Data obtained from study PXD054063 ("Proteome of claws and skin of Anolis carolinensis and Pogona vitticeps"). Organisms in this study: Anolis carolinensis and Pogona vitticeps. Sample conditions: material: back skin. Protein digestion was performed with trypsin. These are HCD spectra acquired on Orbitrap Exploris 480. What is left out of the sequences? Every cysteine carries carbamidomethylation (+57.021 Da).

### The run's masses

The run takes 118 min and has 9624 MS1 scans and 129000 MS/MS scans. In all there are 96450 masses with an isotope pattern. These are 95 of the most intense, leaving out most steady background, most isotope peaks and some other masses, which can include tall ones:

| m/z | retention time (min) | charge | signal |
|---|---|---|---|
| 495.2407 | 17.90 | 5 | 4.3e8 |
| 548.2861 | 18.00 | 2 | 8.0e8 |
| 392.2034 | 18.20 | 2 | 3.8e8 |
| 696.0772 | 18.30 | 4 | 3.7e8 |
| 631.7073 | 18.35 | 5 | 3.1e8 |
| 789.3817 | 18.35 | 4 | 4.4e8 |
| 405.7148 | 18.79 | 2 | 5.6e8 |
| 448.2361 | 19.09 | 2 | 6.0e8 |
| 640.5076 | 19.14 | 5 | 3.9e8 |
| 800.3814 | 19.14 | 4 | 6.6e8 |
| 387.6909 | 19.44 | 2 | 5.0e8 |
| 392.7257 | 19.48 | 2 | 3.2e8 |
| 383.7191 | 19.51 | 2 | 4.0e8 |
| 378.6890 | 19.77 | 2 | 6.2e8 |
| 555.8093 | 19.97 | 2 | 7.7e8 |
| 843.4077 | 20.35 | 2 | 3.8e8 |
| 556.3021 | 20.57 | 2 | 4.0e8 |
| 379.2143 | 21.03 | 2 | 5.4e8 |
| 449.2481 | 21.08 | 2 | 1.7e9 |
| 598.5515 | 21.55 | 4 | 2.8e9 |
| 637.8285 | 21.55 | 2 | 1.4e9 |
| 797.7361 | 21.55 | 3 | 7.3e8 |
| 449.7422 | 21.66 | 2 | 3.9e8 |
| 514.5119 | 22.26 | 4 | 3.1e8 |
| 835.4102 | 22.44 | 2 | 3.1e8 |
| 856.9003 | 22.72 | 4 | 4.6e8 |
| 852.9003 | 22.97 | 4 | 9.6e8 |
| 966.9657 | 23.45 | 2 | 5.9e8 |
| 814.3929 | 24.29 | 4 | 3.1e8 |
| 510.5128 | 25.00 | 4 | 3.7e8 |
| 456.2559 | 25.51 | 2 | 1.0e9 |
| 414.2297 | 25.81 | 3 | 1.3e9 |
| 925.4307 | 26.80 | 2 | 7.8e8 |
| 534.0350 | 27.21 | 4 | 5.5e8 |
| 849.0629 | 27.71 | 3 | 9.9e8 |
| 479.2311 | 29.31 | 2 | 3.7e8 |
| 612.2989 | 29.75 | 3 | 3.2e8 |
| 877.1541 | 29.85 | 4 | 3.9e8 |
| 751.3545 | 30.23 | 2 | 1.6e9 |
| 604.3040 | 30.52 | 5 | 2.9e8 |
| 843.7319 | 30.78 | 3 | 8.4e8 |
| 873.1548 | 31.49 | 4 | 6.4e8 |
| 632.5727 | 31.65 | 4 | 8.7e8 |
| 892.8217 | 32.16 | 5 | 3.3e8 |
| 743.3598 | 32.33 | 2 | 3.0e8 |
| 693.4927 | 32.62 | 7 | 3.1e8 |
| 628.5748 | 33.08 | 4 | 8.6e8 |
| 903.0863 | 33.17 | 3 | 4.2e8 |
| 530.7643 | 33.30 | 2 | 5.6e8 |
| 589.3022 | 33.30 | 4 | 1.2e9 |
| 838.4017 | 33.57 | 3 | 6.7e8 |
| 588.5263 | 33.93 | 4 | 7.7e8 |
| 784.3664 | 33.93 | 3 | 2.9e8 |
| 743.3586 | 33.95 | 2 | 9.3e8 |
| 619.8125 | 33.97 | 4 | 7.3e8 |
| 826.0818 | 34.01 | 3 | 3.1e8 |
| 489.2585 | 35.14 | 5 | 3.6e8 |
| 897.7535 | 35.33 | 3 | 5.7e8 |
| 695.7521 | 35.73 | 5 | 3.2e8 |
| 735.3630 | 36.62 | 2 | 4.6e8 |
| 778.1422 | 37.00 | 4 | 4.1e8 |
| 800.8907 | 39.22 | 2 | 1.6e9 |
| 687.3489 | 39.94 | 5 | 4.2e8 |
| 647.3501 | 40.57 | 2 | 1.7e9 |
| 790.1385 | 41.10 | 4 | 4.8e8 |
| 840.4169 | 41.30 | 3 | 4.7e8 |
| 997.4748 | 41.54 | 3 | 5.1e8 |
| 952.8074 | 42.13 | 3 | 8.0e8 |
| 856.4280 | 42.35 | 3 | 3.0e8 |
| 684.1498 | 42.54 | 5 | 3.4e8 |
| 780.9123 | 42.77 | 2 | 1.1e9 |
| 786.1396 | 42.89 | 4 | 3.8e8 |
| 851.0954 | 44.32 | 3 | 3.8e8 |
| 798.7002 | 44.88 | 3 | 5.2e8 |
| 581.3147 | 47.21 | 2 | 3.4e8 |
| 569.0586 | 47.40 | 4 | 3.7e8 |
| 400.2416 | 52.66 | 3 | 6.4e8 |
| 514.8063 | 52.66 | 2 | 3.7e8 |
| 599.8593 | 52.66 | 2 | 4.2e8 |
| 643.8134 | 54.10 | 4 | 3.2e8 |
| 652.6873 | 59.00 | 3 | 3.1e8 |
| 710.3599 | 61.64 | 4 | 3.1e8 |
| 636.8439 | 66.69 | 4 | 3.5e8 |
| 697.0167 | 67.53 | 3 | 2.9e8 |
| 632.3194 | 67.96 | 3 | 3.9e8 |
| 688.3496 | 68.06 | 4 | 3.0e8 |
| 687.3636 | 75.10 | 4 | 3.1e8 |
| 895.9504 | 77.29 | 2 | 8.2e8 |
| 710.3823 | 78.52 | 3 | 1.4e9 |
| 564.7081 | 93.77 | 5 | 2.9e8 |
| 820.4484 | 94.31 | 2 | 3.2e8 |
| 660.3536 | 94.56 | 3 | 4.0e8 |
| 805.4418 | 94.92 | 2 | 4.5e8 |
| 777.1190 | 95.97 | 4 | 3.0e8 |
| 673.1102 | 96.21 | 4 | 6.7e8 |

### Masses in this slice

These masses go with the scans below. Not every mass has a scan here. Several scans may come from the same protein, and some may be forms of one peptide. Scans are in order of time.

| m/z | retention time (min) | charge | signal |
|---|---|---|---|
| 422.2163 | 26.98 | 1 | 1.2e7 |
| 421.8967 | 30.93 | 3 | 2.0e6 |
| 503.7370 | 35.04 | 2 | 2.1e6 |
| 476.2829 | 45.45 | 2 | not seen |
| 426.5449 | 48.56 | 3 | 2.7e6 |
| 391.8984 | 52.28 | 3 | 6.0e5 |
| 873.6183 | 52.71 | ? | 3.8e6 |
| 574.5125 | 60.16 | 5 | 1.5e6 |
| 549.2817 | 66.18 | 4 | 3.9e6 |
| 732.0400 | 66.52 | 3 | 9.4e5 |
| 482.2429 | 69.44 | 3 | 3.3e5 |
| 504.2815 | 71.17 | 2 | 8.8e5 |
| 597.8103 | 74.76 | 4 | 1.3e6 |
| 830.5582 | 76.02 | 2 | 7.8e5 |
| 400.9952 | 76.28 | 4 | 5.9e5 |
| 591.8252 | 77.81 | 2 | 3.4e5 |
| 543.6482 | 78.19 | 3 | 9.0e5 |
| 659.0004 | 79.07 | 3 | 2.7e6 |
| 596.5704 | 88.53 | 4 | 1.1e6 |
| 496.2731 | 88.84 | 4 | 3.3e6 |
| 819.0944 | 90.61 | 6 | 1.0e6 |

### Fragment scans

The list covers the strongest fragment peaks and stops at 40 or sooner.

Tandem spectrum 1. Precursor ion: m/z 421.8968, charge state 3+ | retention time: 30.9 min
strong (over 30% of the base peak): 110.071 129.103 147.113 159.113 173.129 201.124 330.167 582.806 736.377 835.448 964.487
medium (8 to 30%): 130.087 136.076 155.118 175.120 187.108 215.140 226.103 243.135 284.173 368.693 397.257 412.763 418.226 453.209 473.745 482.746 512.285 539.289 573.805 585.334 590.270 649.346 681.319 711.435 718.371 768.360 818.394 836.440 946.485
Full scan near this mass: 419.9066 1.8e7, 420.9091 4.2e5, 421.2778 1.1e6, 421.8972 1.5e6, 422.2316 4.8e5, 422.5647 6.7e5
Sequence: VSLEVSHDLHK
Posterior probability: 0.99
Next best: none found
Peak identities: 147.113 y1, 284.173 y2, 397.257 y3, 512.285 y4, 649.346 y5, 736.377 y6, 368.693 y6(2+), 835.448 y7, 418.226 y7(2+), 964.487 y8, 482.746 y8(2+), 539.289 y9(2+), 582.806 y10(2+), 187.108 b2, 129.103 y1-18, 130.087 y1-17, 718.371 y6-18, 946.485 y8-18, 473.745 y8-18(2+), 573.805 y10-18(2+), 159.113 a2, 173.129 internal SL-28, 201.124 internal SL, 215.140 internal LE-28, 243.135 internal LE, 330.167 internal SLE, 453.209 internal EVSH, 110.071 imm(H)

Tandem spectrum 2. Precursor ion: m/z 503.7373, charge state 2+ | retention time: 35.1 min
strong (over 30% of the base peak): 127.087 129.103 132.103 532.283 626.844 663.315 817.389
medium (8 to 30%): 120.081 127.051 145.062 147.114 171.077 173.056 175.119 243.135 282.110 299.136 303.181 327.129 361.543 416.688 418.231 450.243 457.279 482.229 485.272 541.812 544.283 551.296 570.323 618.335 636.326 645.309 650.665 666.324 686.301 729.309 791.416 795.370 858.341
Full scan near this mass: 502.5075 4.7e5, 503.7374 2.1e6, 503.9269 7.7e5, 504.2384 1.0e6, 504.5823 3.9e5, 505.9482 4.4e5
Sequence: GDK[+43.0058]MRDEL
Posterior probability: 0.85
Next best: none found
Peak identities: 132.103 y1, 532.283 y4, 663.315 y5, 173.056 b2, 243.135 y2-18, 645.309 y5-18, 817.389 y6-17, 327.129 b3-17, 729.309 b6-17, 858.341 b7-17, 145.062 a2

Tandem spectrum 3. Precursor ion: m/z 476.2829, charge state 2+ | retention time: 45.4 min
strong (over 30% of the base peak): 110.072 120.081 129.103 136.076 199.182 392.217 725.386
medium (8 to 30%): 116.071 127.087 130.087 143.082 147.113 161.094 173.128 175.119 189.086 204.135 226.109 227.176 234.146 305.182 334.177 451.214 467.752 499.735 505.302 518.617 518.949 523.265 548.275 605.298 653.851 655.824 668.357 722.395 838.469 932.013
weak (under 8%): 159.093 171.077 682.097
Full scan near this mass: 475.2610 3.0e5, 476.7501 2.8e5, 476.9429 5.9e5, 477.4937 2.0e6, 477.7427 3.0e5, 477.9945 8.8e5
Sequence: ILGYISTGK
Posterior probability: 0.99
Next best: none found
Peak identities: 147.113 y1, 204.135 y2, 305.182 y3, 392.217 y4, 505.302 y5, 668.357 y6, 725.386 y7, 838.469 y8, 227.176 b2, 129.103 y1-18, 130.087 y1-17, 199.182 a2, 161.094 internal ST-28, 171.077 internal ST-18, 189.086 internal ST, 334.177 internal LGY, 136.076 imm(Y)

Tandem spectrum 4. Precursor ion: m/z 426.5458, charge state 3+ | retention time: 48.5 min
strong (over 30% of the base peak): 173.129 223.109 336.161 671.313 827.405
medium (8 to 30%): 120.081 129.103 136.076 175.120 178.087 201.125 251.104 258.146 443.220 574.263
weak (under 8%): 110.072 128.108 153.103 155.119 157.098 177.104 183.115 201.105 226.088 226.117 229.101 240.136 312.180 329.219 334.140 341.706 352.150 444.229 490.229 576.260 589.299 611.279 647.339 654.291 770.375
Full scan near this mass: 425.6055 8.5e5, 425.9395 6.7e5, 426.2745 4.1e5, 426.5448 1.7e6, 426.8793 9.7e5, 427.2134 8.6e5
Sequence: SYTVGVPMMHR
Posterior probability: 0.99
Next best: none found
Peak identities: 175.120 y1, 312.180 y2, 443.220 y3, 574.263 y4, 671.313 y5, 336.161 y5(2+), 827.405 y7, 251.104 b2, 352.150 b3, 654.291 y5-17, 334.140 b3-18, 490.229 b5-18, 589.299 b6-18, 223.109 a2, 129.103 internal VG-28, 157.098 internal VG, 173.129 internal TV-28, 183.115 internal TV-18, 201.105 internal PM-28, 201.125 internal TV, 229.101 internal PM, 240.136 internal TVG-18, 258.146 internal TVG, 110.072 imm(H), 136.076 imm(Y)

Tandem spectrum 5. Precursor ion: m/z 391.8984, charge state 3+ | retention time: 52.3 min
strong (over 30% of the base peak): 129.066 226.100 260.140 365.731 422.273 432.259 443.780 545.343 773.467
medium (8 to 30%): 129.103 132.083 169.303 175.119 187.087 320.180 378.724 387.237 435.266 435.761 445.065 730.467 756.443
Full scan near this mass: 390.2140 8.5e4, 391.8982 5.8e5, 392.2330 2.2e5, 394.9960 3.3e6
Sequence: TWLGK[+43.0058]LKER
Posterior probability: 0.85
Next best: none found
Peak identities: 175.119 y1, 432.259 y3, 545.343 y4, 773.467 y6, 387.237 y6(2+), 443.780 y7(2+), 435.761 b7(2+), 756.443 y6-17, 378.724 y6-17(2+), 435.266 y7-17(2+), 260.140 a2

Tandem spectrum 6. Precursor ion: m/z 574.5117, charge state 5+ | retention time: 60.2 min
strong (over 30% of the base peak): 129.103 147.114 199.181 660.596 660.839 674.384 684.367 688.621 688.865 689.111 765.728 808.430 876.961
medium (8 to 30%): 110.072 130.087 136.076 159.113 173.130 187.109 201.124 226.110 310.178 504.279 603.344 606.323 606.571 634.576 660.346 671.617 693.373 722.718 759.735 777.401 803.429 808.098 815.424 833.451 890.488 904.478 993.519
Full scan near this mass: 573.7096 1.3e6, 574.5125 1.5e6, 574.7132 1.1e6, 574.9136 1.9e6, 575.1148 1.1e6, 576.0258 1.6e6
Sequence: VSLEVSHDLHKHLADLGLTEAVDKNK
Posterior probability: 0.90
Next best: none found
Peak identities: 147.114 y1, 504.279 y4, 603.344 y5, 674.384 y6, 803.429 y7, 904.478 y8, 187.109 b2, 129.103 y1-18, 130.087 y1-17, 159.113 a2, 110.072 imm(H)

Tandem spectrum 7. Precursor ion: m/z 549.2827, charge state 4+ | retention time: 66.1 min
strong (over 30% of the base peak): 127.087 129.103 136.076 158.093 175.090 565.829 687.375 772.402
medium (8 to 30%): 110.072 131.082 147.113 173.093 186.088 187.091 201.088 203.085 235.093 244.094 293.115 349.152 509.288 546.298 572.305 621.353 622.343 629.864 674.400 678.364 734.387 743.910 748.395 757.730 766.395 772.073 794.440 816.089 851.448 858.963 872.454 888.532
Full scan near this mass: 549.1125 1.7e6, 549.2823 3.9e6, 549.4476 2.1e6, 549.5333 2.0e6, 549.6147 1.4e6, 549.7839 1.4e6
Sequence: NAYEETLDQLETIKRENK
Posterior probability: 0.99
Next best: none found
Peak identities: 147.113 y1, 131.082 y2(2+), 546.298 y4, 674.400 y5, 888.532 y7, 509.288 y8(2+), 565.829 y9(2+), 629.864 y10(2+), 687.375 y11(2+), 743.910 y12(2+), 794.440 y13(2+), 858.963 y14(2+), 186.088 b2, 349.152 b3, 129.103 y1-18, 187.091 y3-17(2+), 621.353 y10-17(2+), 678.364 y11-18(2+), 158.093 a2, 244.094 internal DQ, 293.115 internal YE, 136.076 imm(Y)

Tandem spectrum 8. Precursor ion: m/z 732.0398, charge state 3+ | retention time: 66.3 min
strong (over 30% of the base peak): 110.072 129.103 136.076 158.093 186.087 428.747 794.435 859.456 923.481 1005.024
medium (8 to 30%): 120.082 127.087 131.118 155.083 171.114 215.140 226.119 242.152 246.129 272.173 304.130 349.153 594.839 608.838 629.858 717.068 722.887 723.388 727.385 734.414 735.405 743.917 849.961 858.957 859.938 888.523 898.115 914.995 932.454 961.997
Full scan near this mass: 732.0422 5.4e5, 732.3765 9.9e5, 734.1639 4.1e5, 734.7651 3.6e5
The same neutral mass as scan 7, at another charge and at about the same time. The peaks in common include scan 7's b2, b3, y7, y10(2+), y12(2+), y13(2+) and y14(2+).
Sequence: NAYEETLDQLETIKRENK
Posterior probability: 0.90
Next best: none found
Peak identities: 888.523 y7, 629.858 y10(2+), 743.917 y12(2+), 794.435 y13(2+), 858.957 y14(2+), 923.481 y15(2+), 1005.024 y16(2+), 186.087 b2, 349.153 b3, 129.103 y1-18, 735.405 y12-17(2+), 849.961 y14-18(2+), 158.093 a2, 215.140 internal TL, 136.076 imm(Y), 859.456 y14(2+)+i

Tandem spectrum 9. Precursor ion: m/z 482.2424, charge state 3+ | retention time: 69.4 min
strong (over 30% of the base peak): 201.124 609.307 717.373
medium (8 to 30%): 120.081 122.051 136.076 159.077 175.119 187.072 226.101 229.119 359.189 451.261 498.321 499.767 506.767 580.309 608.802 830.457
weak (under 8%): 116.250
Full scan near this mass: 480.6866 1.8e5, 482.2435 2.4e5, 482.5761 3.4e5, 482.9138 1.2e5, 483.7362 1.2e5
Sequence: DLGEEALHEYLR
Posterior probability: 0.99
Next best: none found
Peak identities: 175.119 y1, 451.261 y3, 580.309 y4, 717.373 y5, 359.189 y5(2+), 830.457 y6, 608.802 y10(2+), 229.119 b2, 506.767 y8-18(2+), 201.124 a2, 159.077 internal GE-28, 187.072 internal GE, 136.076 imm(Y), 609.307 y10(2+)+i

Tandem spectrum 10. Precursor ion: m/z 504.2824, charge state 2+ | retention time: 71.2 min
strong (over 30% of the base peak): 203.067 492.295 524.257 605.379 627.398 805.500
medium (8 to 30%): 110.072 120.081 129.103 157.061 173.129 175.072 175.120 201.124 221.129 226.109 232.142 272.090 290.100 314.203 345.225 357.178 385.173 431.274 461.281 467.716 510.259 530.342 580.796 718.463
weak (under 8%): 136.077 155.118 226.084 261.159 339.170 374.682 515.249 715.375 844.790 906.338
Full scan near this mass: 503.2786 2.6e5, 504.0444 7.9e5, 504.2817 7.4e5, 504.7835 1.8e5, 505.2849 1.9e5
Sequence: SDSILFIGR
Posterior probability: 0.99
Next best: none found
Peak identities: 175.120 y1, 232.142 y2, 345.225 y3, 492.295 y4, 605.379 y5, 718.463 y6, 805.500 y7, 203.067 b2, 290.100 b3, 272.090 b3-18, 385.173 b4-18, 175.072 a2, 173.129 internal SI-28, 201.124 internal SI, 261.159 internal LF, 461.281 internal SILF, 120.081 imm(F)

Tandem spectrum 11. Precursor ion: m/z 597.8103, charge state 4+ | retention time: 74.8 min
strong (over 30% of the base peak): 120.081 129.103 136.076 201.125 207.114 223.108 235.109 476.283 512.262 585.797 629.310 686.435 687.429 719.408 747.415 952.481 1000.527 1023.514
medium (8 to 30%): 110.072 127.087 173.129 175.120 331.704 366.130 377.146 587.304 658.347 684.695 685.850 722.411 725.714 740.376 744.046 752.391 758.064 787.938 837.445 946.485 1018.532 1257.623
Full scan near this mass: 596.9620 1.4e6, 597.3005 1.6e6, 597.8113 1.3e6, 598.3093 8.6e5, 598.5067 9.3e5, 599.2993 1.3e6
Sequence: LGSRLYGPSSISFADDFVKNSK
Posterior probability: 0.90
Next best: none found
Peak identities: 476.283 y4, 722.411 y6, 837.445 y7, 952.481 y8, 1023.514 y9, 512.262 y9(2+), 585.797 y10(2+), 1257.623 y11, 629.310 y11(2+), 685.850 y12(2+), 747.415 b7, 1018.532 b10, 129.103 y1-18, 1000.527 b10-18, 173.129 internal SI-28, 201.125 internal SI, 207.114 internal SF-28, 235.109 internal SF, 120.081 imm(F), 136.076 imm(Y)

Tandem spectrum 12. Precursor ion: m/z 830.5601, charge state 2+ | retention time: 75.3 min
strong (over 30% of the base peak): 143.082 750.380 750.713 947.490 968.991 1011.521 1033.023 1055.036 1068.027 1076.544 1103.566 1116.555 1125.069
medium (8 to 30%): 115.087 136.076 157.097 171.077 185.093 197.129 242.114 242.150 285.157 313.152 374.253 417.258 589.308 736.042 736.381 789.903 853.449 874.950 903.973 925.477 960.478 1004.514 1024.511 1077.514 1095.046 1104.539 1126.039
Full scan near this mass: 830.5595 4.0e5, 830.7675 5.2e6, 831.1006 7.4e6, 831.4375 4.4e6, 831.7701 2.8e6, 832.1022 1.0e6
Sequence: no confident match

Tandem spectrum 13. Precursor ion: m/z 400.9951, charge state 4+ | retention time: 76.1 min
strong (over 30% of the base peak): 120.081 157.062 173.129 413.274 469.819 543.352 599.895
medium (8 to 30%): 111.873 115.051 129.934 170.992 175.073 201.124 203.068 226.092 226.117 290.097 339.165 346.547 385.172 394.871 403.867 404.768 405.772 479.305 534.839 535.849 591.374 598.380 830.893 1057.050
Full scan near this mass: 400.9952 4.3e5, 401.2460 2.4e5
Sequence: SDSILFIGRLVRPK
Posterior probability: 0.90
Next best: none found
Peak identities: 413.274 y7(2+), 469.819 y8(2+), 543.352 y9(2+), 599.895 y10(2+), 203.068 b2, 290.097 b3, 404.768 y7-17(2+), 534.839 y9-17(2+), 591.374 y10-17(2+), 385.172 b4-18, 175.073 a2, 173.129 internal SI-28, 201.124 internal SI, 120.081 imm(F)

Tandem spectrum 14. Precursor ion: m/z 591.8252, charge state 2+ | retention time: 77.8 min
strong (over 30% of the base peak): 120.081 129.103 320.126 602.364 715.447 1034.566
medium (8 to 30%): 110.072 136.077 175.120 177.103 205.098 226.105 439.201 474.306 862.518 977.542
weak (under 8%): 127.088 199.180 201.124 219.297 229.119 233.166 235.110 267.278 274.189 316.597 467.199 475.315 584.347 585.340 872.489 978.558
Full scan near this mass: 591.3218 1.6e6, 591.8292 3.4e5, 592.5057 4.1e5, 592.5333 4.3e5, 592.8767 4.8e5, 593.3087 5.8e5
Sequence: FGDFIQTVVR at M+1
Posterior probability: 0.99
Next best: none found
Peak identities: 175.120 y1, 274.189 y2, 474.306 y4, 602.364 y5, 715.447 y6, 862.518 y7, 977.542 y8, 1034.566 y9, 205.098 b2, 320.126 b3, 467.199 b4, 585.340 y5-17, 177.103 a2, 439.201 a4, 201.124 internal TV, 120.081 imm(F)

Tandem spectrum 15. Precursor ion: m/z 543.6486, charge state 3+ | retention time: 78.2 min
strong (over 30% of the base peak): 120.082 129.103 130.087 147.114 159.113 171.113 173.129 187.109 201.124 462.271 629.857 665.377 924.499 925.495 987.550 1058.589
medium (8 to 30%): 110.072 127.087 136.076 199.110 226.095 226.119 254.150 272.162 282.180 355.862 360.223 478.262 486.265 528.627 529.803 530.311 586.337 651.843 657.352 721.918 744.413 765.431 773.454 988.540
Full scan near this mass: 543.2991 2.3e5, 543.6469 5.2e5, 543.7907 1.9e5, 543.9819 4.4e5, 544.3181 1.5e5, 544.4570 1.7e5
Sequence: VSLASLADVDKAVAAAK
Posterior probability: 0.99
Next best: none found
Peak identities: 147.114 y1, 360.223 y4, 773.454 y8, 987.550 y10, 1058.589 y11, 529.803 y11(2+), 586.337 y12(2+), 629.857 y13(2+), 665.377 y14(2+), 721.918 y15(2+), 765.431 y16(2+), 187.109 b2, 129.103 y1-18, 130.087 y1-17, 201.124 y2-17, 272.162 y3-17, 282.180 b3-18, 159.113 a2, 171.113 internal AV

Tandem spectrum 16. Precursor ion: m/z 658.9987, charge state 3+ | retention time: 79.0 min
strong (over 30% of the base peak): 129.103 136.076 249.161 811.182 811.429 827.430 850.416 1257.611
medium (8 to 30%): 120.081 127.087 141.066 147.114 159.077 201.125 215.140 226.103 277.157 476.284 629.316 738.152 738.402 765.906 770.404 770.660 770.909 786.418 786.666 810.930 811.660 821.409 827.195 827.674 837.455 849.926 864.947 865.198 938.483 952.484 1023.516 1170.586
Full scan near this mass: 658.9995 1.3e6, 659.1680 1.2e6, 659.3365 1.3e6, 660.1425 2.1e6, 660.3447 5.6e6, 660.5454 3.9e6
Against scan 11, this peptide measures about 413.24 Da lighter. The peaks in common include scan 11's y4, y7, y11 and y11(2+).
Sequence: LYGPSSISFADDFVKNSK
Posterior probability: 0.99
Next best: none found
Peak identities: 147.114 y1, 476.284 y4, 837.455 y7, 1170.586 y10, 1257.611 y11, 629.316 y11(2+), 821.409 y15(2+), 849.926 y16(2+), 277.157 b2, 952.484 b9, 1023.516 b10, 129.103 y1-18, 249.161 a2, 201.125 internal SI, 120.081 imm(F), 136.076 imm(Y)

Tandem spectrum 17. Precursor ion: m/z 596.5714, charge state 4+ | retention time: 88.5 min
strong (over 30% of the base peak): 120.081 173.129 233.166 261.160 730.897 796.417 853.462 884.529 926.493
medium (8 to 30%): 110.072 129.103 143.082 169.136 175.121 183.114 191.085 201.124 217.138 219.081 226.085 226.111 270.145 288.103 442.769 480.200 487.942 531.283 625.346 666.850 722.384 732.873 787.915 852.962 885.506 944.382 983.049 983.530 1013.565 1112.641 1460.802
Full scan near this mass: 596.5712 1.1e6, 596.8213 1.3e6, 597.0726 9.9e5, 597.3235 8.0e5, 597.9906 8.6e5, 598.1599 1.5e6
Sequence: LSSMIFIMPNHVEPLERLEK
Posterior probability: 0.99
Next best: none found
Peak identities: 884.529 y7, 442.769 y7(2+), 1013.565 y8, 1112.641 y9, 625.346 y10(2+), 1460.802 y12, 730.897 y12(2+), 796.417 y13(2+), 531.283 y13(3+), 852.962 y14(2+), 926.493 y15(2+), 983.049 y16(2+), 201.124 b2, 129.103 y1-18, 722.384 y12-17(2+), 787.915 y13-17(2+), 183.114 b2-18, 270.145 b3-18, 173.129 a2, 191.085 internal SM-28, 219.081 internal SM, 233.166 internal IF-28, 261.160 internal IF, 110.072 imm(H), 120.081 imm(F), 853.462 y14(2+)+i

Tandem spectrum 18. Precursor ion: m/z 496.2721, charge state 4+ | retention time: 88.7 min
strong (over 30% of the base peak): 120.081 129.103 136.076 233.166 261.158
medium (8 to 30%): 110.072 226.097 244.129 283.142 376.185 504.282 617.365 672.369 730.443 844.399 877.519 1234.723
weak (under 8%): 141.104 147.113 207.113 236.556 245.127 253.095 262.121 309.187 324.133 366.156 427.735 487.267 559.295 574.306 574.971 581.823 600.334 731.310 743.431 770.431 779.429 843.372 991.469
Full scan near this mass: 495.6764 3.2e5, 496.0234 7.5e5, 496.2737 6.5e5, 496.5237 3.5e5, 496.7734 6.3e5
Sequence: LFYADHPFIFLIKDNK at M+1
Posterior probability: 0.99
Next best: none found
Peak identities: 147.113 y1, 376.185 y3, 504.282 y4, 617.365 y5, 309.187 y5(2+), 730.443 y6, 877.519 y7, 1234.723 y10, 779.429 y13(2+), 261.158 b2, 844.399 b7, 991.469 b8, 574.306 b14(3+), 129.103 y1-18, 244.129 y2-17, 600.334 y5-17, 770.431 y13-18(2+), 233.166 a2, 245.127 internal PF, 253.095 internal DH, 324.133 internal ADH, 110.072 imm(H), 120.081 imm(F), 136.076 imm(Y)

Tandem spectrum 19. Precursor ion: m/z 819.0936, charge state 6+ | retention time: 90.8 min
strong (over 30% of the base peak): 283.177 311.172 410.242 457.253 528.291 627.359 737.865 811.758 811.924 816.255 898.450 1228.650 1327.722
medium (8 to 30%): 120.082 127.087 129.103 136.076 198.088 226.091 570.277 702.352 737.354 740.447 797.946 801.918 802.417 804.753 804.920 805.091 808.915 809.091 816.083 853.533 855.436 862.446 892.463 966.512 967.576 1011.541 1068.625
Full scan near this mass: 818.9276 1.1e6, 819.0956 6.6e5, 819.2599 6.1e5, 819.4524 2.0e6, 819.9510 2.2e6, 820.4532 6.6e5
Sequence: unassigned

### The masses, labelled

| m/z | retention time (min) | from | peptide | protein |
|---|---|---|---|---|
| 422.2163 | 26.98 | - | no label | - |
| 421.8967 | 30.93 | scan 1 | VSLEVSHDLHK | SERPINH1 |
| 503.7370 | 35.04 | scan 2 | GDK[+43.0058]MRDEL | SERPINH1 |
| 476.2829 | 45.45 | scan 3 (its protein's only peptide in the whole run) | ILGYISTGK | ALDH2 (rests on one peptide) |
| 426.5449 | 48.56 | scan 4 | SYTVGVPMMHR | SERPINH1 |
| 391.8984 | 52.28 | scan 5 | TWLGK[+43.0058]LKER | SERPINH1 |
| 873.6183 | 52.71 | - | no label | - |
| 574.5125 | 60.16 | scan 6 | VSLEVSHDLHKHLADLGLTEAVDKNK | SERPINH1 |
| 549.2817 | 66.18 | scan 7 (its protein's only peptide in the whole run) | NAYEETLDQLETIKRENK | myh3 (rests on one peptide) |
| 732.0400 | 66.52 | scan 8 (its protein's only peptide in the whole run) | NAYEETLDQLETIKRENK | myh3 (rests on one peptide) |
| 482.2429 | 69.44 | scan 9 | DLGEEALHEYLR | ALDH1L2 |
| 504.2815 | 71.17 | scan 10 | SDSILFIGR | SERPINH1 |
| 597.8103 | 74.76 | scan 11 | LGSRLYGPSSISFADDFVKNSK | SERPINH1 |
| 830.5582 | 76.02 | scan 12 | no label | - |
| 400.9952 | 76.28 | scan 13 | SDSILFIGRLVRPK | SERPINH1 |
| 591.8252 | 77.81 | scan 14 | FGDFIQTVVR at M+1 | ALDH1L2 |
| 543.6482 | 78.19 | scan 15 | VSLASLADVDKAVAAAK | ALDH1L2 |
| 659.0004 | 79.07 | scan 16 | LYGPSSISFADDFVKNSK | SERPINH1 |
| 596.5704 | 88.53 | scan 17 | LSSMIFIMPNHVEPLERLEK | SERPINH1 |
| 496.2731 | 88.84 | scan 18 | LFYADHPFIFLIKDNK at M+1 | SERPINH1 |
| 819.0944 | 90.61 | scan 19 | no label | - |

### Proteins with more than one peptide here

- Scans 1, 2, 4, 5, 6, 10, 11, 13, 16, 17 and 18: 11 peptides of Serpin H1 (SERPINH1, A0ABM5FVX0). These scans cover residues 129-150, 228-238, 263-282, 291-299, 308-333 and 380-417 of its 417 residues.
- Scans 9, 14 and 15: 3 peptides of 10-formyltetrahydrofolate dehydrogenase (ALDH1L2, A0ABM5GEM4). These scans cover residues 406-415, 475-491 and 905-916 of its 924 residues.